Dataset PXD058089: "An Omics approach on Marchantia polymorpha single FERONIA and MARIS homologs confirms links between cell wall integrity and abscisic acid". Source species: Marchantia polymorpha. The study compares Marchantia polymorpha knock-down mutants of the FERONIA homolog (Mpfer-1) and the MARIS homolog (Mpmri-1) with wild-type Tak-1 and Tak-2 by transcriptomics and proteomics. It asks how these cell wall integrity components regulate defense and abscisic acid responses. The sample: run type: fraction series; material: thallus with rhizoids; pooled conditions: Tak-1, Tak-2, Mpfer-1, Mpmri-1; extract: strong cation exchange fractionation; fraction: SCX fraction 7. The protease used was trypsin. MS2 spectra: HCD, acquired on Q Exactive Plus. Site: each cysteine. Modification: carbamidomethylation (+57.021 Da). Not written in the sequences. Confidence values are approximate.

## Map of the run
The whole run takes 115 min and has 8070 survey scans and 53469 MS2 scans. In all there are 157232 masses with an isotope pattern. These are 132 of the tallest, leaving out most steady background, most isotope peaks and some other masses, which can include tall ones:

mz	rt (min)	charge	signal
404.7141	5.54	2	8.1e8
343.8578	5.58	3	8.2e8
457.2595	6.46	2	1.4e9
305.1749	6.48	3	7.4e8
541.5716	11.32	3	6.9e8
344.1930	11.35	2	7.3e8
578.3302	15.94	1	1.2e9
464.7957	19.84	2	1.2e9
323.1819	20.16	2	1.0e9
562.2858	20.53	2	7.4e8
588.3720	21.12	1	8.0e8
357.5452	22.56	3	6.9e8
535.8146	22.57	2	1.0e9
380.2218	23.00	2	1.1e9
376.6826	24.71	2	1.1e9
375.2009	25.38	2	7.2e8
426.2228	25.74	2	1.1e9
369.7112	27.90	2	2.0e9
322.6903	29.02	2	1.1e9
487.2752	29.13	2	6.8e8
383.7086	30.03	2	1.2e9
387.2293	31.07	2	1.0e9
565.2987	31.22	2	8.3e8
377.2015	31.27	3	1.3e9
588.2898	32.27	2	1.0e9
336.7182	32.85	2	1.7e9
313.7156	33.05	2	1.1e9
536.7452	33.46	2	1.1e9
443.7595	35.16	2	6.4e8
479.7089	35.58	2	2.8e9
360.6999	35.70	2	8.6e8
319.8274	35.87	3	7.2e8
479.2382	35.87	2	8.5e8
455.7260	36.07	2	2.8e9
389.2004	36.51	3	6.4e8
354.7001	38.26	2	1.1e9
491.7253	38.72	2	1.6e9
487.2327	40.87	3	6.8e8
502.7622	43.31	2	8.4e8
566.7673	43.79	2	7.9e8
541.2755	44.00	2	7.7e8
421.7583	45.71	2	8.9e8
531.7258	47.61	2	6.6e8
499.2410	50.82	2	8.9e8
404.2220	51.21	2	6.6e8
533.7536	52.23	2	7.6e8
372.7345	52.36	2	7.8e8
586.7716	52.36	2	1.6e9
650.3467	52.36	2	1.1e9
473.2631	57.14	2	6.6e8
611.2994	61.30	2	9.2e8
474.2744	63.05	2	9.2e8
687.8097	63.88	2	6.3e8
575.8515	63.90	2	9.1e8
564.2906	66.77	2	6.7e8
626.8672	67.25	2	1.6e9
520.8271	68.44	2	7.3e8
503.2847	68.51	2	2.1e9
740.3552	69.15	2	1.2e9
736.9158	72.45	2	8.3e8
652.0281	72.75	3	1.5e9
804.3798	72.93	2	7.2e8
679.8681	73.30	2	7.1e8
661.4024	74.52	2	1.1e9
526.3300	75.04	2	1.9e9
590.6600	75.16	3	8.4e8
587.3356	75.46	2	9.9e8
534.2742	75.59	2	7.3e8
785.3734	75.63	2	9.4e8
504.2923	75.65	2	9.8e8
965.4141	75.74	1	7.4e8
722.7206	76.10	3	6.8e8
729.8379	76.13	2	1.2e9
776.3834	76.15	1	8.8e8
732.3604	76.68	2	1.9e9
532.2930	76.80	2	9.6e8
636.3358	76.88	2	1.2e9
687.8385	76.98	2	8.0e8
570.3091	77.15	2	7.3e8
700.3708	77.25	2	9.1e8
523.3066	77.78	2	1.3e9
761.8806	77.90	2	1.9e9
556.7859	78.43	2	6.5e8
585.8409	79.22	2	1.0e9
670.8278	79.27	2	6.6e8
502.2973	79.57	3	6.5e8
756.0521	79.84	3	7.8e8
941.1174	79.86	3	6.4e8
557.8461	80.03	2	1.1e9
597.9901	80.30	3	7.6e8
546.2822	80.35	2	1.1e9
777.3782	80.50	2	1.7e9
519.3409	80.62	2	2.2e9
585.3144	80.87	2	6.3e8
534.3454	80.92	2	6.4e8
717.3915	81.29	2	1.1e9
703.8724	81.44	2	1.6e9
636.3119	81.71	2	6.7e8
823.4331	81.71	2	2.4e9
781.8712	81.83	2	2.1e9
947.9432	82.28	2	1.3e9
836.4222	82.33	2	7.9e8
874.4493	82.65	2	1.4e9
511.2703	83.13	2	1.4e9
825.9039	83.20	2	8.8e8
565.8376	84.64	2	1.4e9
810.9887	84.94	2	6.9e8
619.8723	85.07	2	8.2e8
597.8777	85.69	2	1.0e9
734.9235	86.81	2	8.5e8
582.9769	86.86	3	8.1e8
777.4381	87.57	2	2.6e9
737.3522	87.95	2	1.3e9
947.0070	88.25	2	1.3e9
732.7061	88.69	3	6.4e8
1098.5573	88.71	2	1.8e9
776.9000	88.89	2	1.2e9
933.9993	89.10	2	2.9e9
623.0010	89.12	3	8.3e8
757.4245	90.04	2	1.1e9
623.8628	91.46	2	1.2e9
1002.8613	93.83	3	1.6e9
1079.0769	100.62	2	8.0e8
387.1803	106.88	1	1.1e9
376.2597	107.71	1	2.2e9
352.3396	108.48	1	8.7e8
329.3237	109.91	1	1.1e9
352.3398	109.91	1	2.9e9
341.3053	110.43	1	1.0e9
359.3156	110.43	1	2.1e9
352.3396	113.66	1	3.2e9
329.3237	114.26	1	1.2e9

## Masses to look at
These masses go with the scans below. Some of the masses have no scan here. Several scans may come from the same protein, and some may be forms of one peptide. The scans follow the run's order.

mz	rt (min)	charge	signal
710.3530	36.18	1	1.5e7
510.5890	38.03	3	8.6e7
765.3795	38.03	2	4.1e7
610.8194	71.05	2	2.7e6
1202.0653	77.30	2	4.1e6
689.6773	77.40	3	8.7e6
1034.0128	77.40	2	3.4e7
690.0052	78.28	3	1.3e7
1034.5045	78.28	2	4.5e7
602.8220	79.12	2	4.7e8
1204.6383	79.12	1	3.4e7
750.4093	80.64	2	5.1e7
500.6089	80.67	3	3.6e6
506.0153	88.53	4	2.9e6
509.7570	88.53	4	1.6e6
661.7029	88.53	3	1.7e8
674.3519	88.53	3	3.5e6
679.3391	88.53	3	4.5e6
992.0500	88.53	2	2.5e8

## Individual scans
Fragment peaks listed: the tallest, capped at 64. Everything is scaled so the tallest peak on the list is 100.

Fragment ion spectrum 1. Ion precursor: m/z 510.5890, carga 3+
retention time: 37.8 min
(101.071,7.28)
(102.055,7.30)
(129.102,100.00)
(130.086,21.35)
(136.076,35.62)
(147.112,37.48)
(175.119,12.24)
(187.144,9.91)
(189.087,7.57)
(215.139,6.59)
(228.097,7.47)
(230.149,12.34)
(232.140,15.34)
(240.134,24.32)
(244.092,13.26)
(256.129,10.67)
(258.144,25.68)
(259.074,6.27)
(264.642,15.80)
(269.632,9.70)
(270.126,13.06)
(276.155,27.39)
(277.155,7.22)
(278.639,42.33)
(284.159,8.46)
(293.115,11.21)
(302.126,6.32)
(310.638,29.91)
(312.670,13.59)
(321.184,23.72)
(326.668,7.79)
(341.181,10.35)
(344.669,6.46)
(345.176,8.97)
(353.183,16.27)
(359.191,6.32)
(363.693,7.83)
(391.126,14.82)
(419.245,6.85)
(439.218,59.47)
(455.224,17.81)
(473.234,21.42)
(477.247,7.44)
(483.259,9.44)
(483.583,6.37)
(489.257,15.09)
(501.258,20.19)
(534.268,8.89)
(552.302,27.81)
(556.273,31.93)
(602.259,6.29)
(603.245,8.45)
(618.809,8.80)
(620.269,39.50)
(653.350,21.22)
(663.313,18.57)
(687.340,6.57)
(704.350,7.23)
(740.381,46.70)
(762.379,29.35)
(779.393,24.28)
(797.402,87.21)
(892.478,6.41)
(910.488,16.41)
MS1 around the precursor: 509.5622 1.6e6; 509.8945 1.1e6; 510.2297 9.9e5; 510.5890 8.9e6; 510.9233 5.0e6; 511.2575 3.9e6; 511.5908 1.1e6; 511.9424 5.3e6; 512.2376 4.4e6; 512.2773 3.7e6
Putative peptide: TKDQM[Oxidation]LGSTLYEK (prob. 0.99)
Protein: Uncharacterized protein (Mp_7g04100, A0AAF6BVZ3)
Explained peaks: y1 147.112, y2 276.155, y3 439.218, y4 552.302, y5 653.350, y6 740.381, y7 797.402, y8 910.488, b2 230.149, b3 345.176, b4 473.234, b5 620.269, b5^2 310.638, y1-H2O 129.102, y1-NH3 130.086, y2-H2O 258.144, y7-H2O 779.393, y8-H2O 892.478, b4-H2O 455.224, b5-CH4SO 556.273, b5-H2O 602.259, b5-NH3 603.245, b5-NH3^2 302.126, precursor-CH4SO^3 489.257, int(TL-CO) 187.144, int(ST) 189.087, int(TL) 215.139, int(DQ) 244.092, int(LY) 277.155, int(YE) 293.115, int(LGST) 359.191, int(DQM[Oxidation]) 391.126, Imm-Q 101.071, Imm-E 102.055, Imm-Y 136.076

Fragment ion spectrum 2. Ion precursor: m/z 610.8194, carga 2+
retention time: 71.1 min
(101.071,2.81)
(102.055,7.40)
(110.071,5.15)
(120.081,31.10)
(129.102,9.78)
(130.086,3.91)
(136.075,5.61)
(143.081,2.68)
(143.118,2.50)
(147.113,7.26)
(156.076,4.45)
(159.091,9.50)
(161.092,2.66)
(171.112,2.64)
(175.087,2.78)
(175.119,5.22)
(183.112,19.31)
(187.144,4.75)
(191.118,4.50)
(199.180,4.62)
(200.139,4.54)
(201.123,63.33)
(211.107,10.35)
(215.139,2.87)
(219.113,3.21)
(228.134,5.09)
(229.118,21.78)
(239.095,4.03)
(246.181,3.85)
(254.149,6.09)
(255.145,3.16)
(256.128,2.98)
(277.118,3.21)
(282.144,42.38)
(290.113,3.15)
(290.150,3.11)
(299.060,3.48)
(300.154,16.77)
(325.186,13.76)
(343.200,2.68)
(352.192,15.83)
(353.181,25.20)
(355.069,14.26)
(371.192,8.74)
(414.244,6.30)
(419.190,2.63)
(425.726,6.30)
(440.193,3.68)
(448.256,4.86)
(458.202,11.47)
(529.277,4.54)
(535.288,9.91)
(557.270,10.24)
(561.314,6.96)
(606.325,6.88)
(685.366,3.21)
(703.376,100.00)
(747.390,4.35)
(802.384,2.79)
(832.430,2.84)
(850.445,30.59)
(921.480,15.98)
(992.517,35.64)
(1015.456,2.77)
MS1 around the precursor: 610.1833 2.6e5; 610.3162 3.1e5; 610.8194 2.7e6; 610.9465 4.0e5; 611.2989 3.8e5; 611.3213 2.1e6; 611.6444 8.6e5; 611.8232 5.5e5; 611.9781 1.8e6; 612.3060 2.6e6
Putative peptide: EVAAFPASW[Oxidation]VK (prob. 0.90)
Protein: Glycine cleavage system P protein (AXG93_1062s1130, A0A176W5Y8)
Explained peaks: y1 147.113, y2 246.181, y3 448.256, y4 535.288, y5 606.325, y6 703.376, y6^2 352.192, y7 850.445, y7^2 425.726, y8 921.480, y9 992.517, b2 229.118, b3 300.154, b4 371.192, y1-H2O 129.102, y1-NH3 130.086, y6-H2O 685.366, y7-H2O 832.430, b2-H2O 211.107, b3-H2O 282.144, b4-H2O 353.181, a1 102.055, a2 201.123, a4 343.200, int(AA) 143.081, int(VA-CO) 143.118, int(VA) 171.112, int(AF-CO) 191.118, int(AF) 219.113, int(PAS) 256.128, int(SW[Oxidation]) 290.113, int(AAF) 290.150, int(PASW[Oxidation]) 458.202, int(PASW[Oxidation]V) 557.270, Imm-F 120.081, Imm-W 159.091

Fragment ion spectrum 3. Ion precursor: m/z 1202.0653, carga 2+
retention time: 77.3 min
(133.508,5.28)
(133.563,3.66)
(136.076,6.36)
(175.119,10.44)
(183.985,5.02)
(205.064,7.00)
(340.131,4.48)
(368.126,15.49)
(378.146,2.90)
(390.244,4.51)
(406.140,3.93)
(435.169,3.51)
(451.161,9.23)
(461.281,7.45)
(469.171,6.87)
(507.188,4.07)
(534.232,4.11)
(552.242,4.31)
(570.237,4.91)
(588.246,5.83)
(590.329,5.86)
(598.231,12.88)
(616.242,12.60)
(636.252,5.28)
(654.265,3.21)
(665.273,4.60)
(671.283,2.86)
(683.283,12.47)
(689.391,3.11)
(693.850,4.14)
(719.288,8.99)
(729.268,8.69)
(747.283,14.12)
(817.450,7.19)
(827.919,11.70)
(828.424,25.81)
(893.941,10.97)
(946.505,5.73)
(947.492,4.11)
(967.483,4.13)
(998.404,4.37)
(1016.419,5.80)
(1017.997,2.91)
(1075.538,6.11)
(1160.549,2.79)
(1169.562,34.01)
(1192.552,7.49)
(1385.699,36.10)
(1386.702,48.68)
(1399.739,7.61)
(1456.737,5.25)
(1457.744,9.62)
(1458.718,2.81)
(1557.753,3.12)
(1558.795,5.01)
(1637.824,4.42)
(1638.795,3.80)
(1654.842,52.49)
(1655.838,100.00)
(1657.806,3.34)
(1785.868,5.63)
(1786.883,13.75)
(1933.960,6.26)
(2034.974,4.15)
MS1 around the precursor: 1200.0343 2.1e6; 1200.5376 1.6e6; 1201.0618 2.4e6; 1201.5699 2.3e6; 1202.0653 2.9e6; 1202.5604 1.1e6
Putative peptide: M[Oxidation]GYTFMPTAPNVEEGAVEASKR as its M+2 isotope (prob. 0.85) or M[Oxidation]GYTFMPTAPN[Deamidated]VEEGAVEASKR as its M+1 isotope (prob. 0.10)
The extra dalton could be deamidation or an isotope peak.
Protein: Uncharacterized protein (Mp_7g04100, A0AAF6BVZ3)
Explained peaks (top candidate): y1 175.119, y3 390.244, y4 461.281, y5 590.329, y6 689.391, y8 817.450, y10 1075.538, y13 1385.699, y14 1456.737, y16 1654.842, y16^2 827.919, y17 1785.868, b2 205.064, b3 368.126, b4 469.171, b5 616.242, b6 747.283, b9 1016.419, b4-H2O 451.161, b5-CH4SO 552.242, b5-H2O 598.231, b6-CH4SO 683.283, b6-H2O 729.268, b9-H2O 998.404, a3 340.131, a5 588.246, a6 719.288, precursor-NH3^2 1192.552, Imm-Y 136.076, y16^2 iso1 828.424, y13 iso1 1386.702, y14 iso1 1457.744, y16 iso1 1655.838, y17 iso1 1786.883

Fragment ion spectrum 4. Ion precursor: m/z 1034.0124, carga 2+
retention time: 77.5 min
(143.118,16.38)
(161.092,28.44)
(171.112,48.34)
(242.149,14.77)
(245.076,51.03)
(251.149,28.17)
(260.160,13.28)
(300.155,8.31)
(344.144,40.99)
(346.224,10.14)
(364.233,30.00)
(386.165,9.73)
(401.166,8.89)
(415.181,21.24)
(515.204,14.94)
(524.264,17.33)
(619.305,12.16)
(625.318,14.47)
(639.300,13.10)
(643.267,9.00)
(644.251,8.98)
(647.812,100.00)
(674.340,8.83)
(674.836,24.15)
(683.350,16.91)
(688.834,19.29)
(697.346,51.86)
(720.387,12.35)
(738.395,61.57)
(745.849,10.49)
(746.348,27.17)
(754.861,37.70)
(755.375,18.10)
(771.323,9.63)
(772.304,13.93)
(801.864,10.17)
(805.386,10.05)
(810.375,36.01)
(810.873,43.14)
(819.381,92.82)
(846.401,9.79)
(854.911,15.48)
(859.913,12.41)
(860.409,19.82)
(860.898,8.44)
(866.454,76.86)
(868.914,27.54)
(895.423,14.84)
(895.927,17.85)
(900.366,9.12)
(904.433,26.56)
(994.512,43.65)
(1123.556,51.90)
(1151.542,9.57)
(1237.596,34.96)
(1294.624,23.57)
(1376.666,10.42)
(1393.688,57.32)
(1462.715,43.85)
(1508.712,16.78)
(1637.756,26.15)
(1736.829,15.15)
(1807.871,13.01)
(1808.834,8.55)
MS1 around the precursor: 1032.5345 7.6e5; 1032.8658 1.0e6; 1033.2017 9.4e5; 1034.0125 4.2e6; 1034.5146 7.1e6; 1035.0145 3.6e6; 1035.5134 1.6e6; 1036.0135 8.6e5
Putative peptide: HLICTLQQENGVDEVAVAA (prob. 0.99)
Protein: Glycine cleavage system P protein (AXG93_1062s1130, A0A176W5Y8)
Explained peaks: y2 161.092, y3 260.160, y7 674.340, b2 251.149, b3 364.233, b4 524.264, b5 625.318, b6 738.395, b7 866.454, b8 994.512, b9 1123.556, b10 1237.596, b10^2 619.305, b11 1294.624, b11^2 647.812, b12 1393.688, b12^2 697.346, b13 1508.712, b13^2 754.861, b14 1637.756, b14^2 819.381, b15 1736.829, b15^2 868.914, b16 1807.871, b16^2 904.433, y3-H2O 242.149, b3-H2O 346.224, b6-H2O 720.387, b11-NH3^2 639.300, b12-NH3 1376.666, b12-NH3^2 688.834, b13-H2O^2 745.849, b13-NH3^2 746.348, b14-H2O^2 810.375, b14-NH3^2 810.873, b15-H2O^2 859.913, b15-NH3^2 860.409, b16-H2O^2 895.423, b16-NH3^2 895.927, int(VA-CO) 143.118, int(VA) 171.112, int(DE) 245.076, int(EVA) 300.155, int(VDE) 344.144, int(QQE) 386.165, int(GVDE) 401.166, int(DEVA) 415.181

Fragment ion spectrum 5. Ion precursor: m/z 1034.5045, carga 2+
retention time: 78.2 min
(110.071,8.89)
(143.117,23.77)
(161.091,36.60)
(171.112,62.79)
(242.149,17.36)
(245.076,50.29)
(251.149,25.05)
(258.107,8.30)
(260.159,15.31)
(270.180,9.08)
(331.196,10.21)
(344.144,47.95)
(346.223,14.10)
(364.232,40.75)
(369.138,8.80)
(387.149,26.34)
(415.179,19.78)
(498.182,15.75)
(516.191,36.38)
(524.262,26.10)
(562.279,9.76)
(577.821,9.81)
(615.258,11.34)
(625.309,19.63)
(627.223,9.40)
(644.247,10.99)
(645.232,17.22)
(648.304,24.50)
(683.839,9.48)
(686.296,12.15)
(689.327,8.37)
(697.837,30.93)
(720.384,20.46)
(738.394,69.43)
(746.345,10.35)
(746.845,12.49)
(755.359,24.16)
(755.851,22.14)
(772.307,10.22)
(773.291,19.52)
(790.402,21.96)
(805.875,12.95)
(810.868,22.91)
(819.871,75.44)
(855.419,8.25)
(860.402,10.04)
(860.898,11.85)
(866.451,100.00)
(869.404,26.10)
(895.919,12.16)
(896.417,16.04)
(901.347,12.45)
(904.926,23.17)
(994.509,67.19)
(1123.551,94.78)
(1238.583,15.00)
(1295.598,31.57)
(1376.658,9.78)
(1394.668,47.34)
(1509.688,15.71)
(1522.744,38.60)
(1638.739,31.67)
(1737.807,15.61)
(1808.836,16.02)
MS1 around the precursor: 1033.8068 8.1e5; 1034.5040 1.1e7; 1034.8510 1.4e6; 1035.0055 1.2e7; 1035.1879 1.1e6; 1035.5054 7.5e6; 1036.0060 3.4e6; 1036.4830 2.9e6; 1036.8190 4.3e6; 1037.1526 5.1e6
Against scan 4, the neutral mass is about 0.98 Da heavier. The peaks in common include that scan's b4, b5, b6, b7, b8, b9, y2 and y3. Shifted by that mass, divided by the ion's charge: that scan's b10 to 1238.583, b11 to 1295.598, b11^2 to 648.304, b12 to 1394.668, b12^2 to 697.837.
Putative peptide: HLICTLQQEN[Deamidated]GVDEVAVAA (prob. 0.99)
Protein: Glycine cleavage system P protein (AXG93_1062s1130, A0A176W5Y8)
Explained peaks: y2 161.091, y3 260.159, y4 331.196, b2 251.149, b3 364.232, b4 524.262, b5 625.309, b6 738.394, b7 866.451, b8 994.509, b9 1123.551, b9^2 562.279, b10 1238.583, b11 1295.598, b11^2 648.304, b12 1394.668, b12^2 697.837, b13 1509.688, b14 1638.739, b14^2 819.871, b15 1737.807, b15^2 869.404, b16 1808.836, b16^2 904.926, y3-H2O 242.149, b3-H2O 346.223, b6-H2O 720.384, b12-H2O 1376.658, b12-NH3^2 689.327, b13-H2O^2 746.345, b14-H2O^2 810.868, b15-H2O^2 860.402, b15-NH3^2 860.898, b16-H2O^2 895.919, b16-NH3^2 896.417, int(VA-CO) 143.117, int(VA) 171.112, int(EN[Deamidated]) 245.076, int(QE) 258.107, int(VAV) 270.180, int(VDE) 344.144, int(N[Deamidated]GVD) 387.149, int(DEVA) 415.179, Imm-H 110.071, b13-H2O^2 iso1 746.845

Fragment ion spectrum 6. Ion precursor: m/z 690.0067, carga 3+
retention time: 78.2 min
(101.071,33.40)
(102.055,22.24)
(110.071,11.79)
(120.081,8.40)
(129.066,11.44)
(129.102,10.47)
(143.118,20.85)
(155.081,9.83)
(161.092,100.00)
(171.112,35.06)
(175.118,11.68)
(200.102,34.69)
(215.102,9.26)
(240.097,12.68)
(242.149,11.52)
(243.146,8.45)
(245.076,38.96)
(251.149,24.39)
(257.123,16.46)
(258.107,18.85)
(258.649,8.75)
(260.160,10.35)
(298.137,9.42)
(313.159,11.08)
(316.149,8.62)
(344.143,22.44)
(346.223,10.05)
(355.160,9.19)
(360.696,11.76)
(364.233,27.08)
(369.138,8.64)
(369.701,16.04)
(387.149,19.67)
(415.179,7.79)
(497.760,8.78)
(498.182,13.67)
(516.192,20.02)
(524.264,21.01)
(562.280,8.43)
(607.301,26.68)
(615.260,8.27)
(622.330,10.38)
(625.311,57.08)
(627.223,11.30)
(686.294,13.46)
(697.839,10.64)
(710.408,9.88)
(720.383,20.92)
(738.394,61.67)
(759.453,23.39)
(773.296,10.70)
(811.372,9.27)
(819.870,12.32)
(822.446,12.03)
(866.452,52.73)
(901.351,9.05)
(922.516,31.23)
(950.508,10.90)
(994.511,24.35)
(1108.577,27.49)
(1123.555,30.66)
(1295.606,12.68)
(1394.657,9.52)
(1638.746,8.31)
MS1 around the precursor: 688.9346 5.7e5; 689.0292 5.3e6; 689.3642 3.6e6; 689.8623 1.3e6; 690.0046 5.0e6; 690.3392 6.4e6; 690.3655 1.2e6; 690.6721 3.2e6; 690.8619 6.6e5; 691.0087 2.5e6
The same neutral mass as scan 5, in a different charge state and at about the same time. Recurring here: that scan's b9^2, b11, b12, b12^2, b14, b14^2, y2 and y3.
Putative peptide: HLICTLQQEN[Deamidated]GVDEVAVAA (prob. 0.98)
Protein: Glycine cleavage system P protein (AXG93_1062s1130, A0A176W5Y8)
Explained peaks: y2 161.092, y3 260.160, b2 251.149, b3 364.233, b4 524.264, b5 625.311, b5^2 313.159, b6 738.394, b6^2 369.701, b7 866.452, b8 994.511, b8^2 497.760, b9 1123.555, b9^2 562.280, b11 1295.606, b12 1394.657, b12^2 697.839, b14 1638.746, b14^2 819.870, y3-H2O 242.149, b3-H2O 346.223, b5-H2O 607.301, b6-H2O 720.383, b6-H2O^2 360.696, int(VA-CO) 143.118, int(VA) 171.112, int(VD) 215.102, int(QE-H2O) 240.097, int(EN[Deamidated]) 245.076, int(QQ) 257.123, int(QE) 258.107, int(VDE) 344.143, int(N[Deamidated]GVD) 387.149, int(DEVA) 415.179, Imm-Q 101.071, Imm-E 102.055, Imm-H 110.071

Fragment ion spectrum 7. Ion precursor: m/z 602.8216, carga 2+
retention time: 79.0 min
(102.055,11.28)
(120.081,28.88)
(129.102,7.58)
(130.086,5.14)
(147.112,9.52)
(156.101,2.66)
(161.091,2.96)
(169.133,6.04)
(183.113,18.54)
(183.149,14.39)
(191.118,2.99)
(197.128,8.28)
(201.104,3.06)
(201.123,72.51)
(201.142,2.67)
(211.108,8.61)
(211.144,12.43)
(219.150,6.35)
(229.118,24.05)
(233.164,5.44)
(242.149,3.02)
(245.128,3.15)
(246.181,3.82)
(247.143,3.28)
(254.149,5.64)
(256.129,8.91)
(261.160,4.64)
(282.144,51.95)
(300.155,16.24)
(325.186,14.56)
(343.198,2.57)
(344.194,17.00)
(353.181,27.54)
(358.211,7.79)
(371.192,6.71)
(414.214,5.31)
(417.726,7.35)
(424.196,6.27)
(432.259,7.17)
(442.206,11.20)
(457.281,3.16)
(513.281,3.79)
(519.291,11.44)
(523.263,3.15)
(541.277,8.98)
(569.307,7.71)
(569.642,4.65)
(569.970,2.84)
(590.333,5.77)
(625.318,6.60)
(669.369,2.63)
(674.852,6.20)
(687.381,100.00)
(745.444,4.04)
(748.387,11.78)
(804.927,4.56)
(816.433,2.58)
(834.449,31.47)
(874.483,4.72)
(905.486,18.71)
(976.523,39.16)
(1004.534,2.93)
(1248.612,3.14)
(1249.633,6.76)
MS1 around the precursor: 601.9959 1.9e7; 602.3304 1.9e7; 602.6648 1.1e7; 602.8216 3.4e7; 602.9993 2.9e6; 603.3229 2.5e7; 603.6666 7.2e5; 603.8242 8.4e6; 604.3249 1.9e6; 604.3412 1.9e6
Compared with scan 2, this peptide measures about 16.00 Da lighter. Recurring here: scan 2's b2, b3, b4, y1 and y2. Shifted by that mass, divided by the ion's charge: that scan's y3 to 432.259, y4 to 519.291, y5 to 590.333, y6 to 687.381, y6^2 to 344.194.
Putative peptide: EVAAFPASWVK (prob. 0.99)
Protein: Glycine cleavage system P protein (AXG93_1062s1130, A0A176W5Y8)
Explained peaks: y1 147.112, y2 246.181, y3 432.259, y4 519.291, y5 590.333, y6 687.381, y6^2 344.194, y7 834.449, y7^2 417.726, y8 905.486, y9 976.523, b2 229.118, b3 300.155, b4 371.192, y1-H2O 129.102, y1-NH3 130.086, y6-H2O 669.369, y7-H2O 816.433, b2-H2O 211.108, b3-H2O 282.144, b4-H2O 353.181, a1 102.055, a2 201.123, a4 343.198, int(VAA) 242.149, int(FP) 245.128, int(PAS) 256.129, int(PASW) 442.206, int(PASWV) 541.277, Imm-F 120.081

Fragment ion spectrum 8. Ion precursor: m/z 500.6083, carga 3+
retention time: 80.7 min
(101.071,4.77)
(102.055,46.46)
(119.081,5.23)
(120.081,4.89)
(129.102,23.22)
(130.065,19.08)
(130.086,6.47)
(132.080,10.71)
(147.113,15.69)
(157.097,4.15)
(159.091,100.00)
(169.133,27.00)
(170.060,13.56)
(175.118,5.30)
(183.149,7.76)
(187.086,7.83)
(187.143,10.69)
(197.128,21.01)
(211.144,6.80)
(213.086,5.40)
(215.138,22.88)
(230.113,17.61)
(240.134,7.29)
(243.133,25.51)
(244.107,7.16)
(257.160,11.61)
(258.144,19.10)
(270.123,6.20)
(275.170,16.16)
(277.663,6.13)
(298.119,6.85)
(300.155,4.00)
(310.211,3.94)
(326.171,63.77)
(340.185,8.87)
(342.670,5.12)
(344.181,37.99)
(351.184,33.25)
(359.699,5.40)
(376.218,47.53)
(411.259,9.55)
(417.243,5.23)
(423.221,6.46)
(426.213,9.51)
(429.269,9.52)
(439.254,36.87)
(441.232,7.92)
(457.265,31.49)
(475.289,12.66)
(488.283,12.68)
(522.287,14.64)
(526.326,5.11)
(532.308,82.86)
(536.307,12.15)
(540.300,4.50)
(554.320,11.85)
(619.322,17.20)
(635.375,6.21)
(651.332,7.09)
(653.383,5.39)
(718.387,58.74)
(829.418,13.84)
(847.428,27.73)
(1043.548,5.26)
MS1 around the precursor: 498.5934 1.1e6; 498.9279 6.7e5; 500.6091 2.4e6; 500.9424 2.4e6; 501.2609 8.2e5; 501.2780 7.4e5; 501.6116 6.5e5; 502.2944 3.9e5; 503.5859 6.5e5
Putative peptide: IETLPVEWGVTQK (prob. 0.99)
Protein: Uncharacterized protein (Mp_7g04100, A0AAF6BVZ3)
Explained peaks: y1 147.113, y2 275.170, y3 376.218, y4 475.289, y5 532.308, y6 718.387, y6^2 359.699, y7 847.428, y9 1043.548, b2 243.133, b3 344.181, b4 457.265, b5 554.320, b6 653.383, y1-H2O 129.102, y1-NH3 130.086, y2-H2O 257.160, y2-NH3 258.144, y6-NH3^2 351.184, y7-H2O 829.418, b3-H2O 326.171, b4-H2O 439.254, b5-H2O 536.307, b6-H2O 635.375, a2 215.138, a4 429.269, a5 526.326, int(GV) 157.097, int(PV-CO) 169.133, int(LP-CO) 183.149, int(PV) 197.128, int(LP) 211.144, int(TQ) 230.113, int(WG) 244.107, int(LPV) 310.211, int(TLPV) 411.259, int(ETLP) 441.232, Imm-Q 101.071, Imm-E 102.055, Imm-W 159.091

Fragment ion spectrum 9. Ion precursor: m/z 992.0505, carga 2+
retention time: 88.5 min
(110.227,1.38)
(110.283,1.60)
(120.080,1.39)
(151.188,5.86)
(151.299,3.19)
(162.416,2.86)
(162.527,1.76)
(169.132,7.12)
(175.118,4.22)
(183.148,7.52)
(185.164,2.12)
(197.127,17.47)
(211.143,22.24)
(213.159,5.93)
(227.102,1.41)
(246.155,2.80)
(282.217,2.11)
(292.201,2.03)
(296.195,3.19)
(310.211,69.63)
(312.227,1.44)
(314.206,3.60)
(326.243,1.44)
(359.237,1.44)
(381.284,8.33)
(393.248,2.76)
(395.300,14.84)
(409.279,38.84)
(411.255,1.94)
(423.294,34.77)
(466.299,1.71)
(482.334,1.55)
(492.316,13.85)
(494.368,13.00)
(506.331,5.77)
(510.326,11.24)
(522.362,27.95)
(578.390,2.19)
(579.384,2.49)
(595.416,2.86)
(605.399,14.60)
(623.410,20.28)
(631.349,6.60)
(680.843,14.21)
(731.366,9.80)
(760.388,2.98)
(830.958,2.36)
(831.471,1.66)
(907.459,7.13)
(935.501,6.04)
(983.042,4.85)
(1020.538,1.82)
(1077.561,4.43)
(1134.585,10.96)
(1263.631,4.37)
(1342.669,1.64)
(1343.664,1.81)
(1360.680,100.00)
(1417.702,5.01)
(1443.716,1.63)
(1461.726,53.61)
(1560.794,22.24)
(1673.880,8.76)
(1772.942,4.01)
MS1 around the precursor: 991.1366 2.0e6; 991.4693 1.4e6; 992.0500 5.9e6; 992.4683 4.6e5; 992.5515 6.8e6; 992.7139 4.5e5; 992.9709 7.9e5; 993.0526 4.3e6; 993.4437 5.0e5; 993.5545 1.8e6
Putative peptide: IPVLVTPEGGIFESNAIAR (prob. 0.99)
Protein: Uncharacterized protein (Mp_7g04100, A0AAF6BVZ3)
Explained peaks: y1 175.118, y2 246.155, y3 359.237, y6 631.349, y7 760.388, y8 907.459, y9 1020.538, y10 1077.561, y11 1134.585, y12 1263.631, y13 1360.680, y13^2 680.843, y14 1461.726, y14^2 731.366, y15 1560.794, y16 1673.880, y17 1772.942, y18^2 935.501, b2 211.143, b3 310.211, b4 423.294, b5 522.362, b6 623.410, y13-H2O 1342.669, y14-H2O 1443.716, b3-H2O 292.201, b6-H2O 605.399, a2 183.148, a3 282.217, a4 395.300, a5 494.368, a6 595.416, precursor-H2O^2 983.042, int(PV-CO) 169.132, int(VL-CO) 185.164, int(PV) 197.127, int(VL) 213.159, int(PE) 227.102, int(LVT-H2O) 296.195, int(VLV) 312.227, int(LVT) 314.206, int(PVLV) 409.279, int(LVTP) 411.255, int(PVLVT) 510.326, Imm-F 120.080, y13-H2O iso1 1343.664

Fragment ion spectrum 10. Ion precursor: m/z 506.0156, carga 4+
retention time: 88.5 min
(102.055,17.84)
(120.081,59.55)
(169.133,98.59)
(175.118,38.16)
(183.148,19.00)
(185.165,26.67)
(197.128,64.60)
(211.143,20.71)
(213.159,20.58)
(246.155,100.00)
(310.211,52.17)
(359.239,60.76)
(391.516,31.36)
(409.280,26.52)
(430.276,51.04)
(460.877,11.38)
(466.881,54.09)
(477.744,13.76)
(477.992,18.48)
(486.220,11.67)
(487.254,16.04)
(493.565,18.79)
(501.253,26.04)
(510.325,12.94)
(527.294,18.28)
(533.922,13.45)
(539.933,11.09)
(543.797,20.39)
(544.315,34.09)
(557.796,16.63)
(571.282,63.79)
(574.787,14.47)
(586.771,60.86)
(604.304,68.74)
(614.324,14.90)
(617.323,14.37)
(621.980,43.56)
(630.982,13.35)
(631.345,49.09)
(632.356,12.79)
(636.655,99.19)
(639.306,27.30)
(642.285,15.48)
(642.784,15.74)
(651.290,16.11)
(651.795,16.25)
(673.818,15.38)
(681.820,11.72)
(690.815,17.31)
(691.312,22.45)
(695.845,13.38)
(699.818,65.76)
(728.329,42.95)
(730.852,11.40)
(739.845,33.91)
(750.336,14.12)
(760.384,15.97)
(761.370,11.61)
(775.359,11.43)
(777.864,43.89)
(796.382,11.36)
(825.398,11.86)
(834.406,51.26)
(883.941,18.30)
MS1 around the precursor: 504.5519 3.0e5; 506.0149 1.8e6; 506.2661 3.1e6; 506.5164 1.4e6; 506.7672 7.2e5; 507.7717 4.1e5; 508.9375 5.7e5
Against scan 9, the neutral mass is about 37.95 Da heavier. Shared peaks include that scan's b2, b3, y1, y2, y3, y6 and y7. Shifted by that mass, divided by the ion's charge: scan 9's y13^2 to 699.818, y14^2 to 750.336.
Putative peptide: IPVLVTPEGGIFESNAIAR, carrying a calcium ion in place of two protons (+37.947 Da) at an undetermined site (prob. 0.90)
Protein: Uncharacterized protein (Mp_7g04100, A0AAF6BVZ3)
Explained peaks: y1 175.118, y2 246.155, y3 359.239, y4 430.276, y5 544.315, y6 631.345, y7 760.384, y12^2 651.290, y13^2 699.818, y14^2 750.336, y18^4 477.744, b2 211.143, b3 310.211, y5-NH3 527.294, y6-NH3 614.324, y12-H2O^2 642.285, y12-NH3^2 642.784, y13-H2O^2 690.815, y13-NH3^2 691.312, a2 183.148, int(PVLV) 409.280, int(PVLVT) 510.325, Imm-E 102.055, Imm-F 120.081, y18^4 iso1 477.992, y12^2 iso1 651.795

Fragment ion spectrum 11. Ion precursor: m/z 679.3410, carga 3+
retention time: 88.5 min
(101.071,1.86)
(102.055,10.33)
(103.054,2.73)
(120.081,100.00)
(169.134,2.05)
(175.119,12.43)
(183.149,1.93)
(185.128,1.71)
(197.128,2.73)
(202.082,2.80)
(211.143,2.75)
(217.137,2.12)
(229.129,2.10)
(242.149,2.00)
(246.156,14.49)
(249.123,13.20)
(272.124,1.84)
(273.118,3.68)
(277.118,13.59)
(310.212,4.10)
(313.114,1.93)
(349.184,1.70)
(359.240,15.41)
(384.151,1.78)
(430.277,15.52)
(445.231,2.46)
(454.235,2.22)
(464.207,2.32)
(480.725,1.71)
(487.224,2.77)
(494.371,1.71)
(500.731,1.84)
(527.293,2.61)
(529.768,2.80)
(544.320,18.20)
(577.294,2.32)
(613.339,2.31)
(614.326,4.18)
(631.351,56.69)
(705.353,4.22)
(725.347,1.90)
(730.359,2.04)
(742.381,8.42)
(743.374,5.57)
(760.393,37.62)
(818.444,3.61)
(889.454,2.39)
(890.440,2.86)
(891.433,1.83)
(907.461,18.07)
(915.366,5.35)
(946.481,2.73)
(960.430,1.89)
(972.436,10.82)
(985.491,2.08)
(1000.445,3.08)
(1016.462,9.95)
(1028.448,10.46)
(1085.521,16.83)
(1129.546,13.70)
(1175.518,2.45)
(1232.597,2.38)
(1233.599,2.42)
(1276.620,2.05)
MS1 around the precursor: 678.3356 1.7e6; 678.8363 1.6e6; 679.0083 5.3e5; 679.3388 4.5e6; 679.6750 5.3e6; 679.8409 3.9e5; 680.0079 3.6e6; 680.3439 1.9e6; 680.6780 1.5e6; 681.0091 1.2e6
Against scan 9, this peptide measures about 52.91 Da heavier. The peaks in common include that scan's b2, b3, y1, y2, y3, y6, y7 and y8.
Putative peptide: IPVLVTPEGGIFESNAIAR and an iron(III) ion in place of three protons (+52.911 Da), position not fixed by the fragments (prob. 0.90)
Protein: Uncharacterized protein (Mp_7g04100, A0AAF6BVZ3)
Explained peaks: y1 175.119, y2 246.156, y3 359.240, y4 430.277, y5 544.320, y6 631.351, y7 760.393, y8 907.461, y8^2 454.235, b2 211.143, b3 310.212, b10 1016.462, b11 1129.546, b12 1276.620, y2-NH3 229.129, y5-NH3 527.293, y6-H2O 613.339, y6-NH3 614.326, y7-H2O 742.381, y7-NH3 743.374, y8-H2O 889.454, y8-NH3 890.440, y8-H2O^2 445.231, a2 183.149, int(PV-CO) 169.134, int(AI) 185.128, int(PV) 197.128, int(SN) 202.082, int(FE-CO) 249.123, int(SNA) 273.118, int(FE) 277.118, Imm-E 102.055, Imm-F 120.081

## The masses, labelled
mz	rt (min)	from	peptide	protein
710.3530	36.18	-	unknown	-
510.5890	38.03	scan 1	TKDQM[Oxidation]LGSTLYEK	Uncharacterized protein (A0AAF6BVZ3)
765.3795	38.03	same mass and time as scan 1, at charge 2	TKDQM[Oxidation]LGSTLYEK	Uncharacterized protein (A0AAF6BVZ3)
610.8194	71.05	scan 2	EVAAFPASW[Oxidation]VK	Glycine cleavage system P protein (A0A176W5Y8)
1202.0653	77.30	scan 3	M[Oxidation]GYTFMPTAPNVEEGAVEASKR as its M+2 isotope	Uncharacterized protein (A0AAF6BVZ3)
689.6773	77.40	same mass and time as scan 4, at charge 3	HLICTLQQENGVDEVAVAA	Glycine cleavage system P protein (A0A176W5Y8)
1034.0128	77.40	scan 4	HLICTLQQENGVDEVAVAA	Glycine cleavage system P protein (A0A176W5Y8)
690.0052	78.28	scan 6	HLICTLQQEN[Deamidated]GVDEVAVAA	Glycine cleavage system P protein (A0A176W5Y8)
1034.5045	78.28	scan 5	HLICTLQQEN[Deamidated]GVDEVAVAA	Glycine cleavage system P protein (A0A176W5Y8)
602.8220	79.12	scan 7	EVAAFPASWVK	Glycine cleavage system P protein (A0A176W5Y8)
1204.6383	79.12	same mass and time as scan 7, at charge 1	EVAAFPASWVK	Glycine cleavage system P protein (A0A176W5Y8)
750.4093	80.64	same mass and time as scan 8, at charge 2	IETLPVEWGVTQK	Uncharacterized protein (A0AAF6BVZ3)
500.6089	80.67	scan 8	IETLPVEWGVTQK	Uncharacterized protein (A0AAF6BVZ3)
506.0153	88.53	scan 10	IPVLVTPEGGIFESNAIAR plus a calcium ion in place of two protons (+37.947 Da), site not determined	Uncharacterized protein (A0AAF6BVZ3)
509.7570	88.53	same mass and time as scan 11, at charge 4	IPVLVTPEGGIFESNAIAR, carrying an iron(III) ion in place of three protons (+52.911 Da) at an undetermined site	Uncharacterized protein (A0AAF6BVZ3)
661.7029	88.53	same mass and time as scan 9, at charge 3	IPVLVTPEGGIFESNAIAR	Uncharacterized protein (A0AAF6BVZ3)
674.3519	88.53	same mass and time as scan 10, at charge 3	IPVLVTPEGGIFESNAIAR with a calcium ion in place of two protons (+37.947 Da); the site is not settled	Uncharacterized protein (A0AAF6BVZ3)
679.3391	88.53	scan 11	IPVLVTPEGGIFESNAIAR, carrying an iron(III) ion in place of three protons (+52.911 Da) at an undetermined site	Uncharacterized protein (A0AAF6BVZ3)
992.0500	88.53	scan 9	IPVLVTPEGGIFESNAIAR	Uncharacterized protein (A0AAF6BVZ3)

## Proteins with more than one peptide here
- Scans 1, 3, 8, 9, 10 and 11: 4 peptides of Uncharacterized protein (Mp_7g04100, A0AAF6BVZ3). These scans cover residues 28-40, 53-71, 76-88 and 114-135 of its 423 residues.
- Scans 2, 4, 5, 6 and 7: 2 peptides of Glycine cleavage system P protein (AXG93_1062s1130, A0A176W5Y8). These scans cover residues 996-1006 and 1025-1043 of its 1043 residues.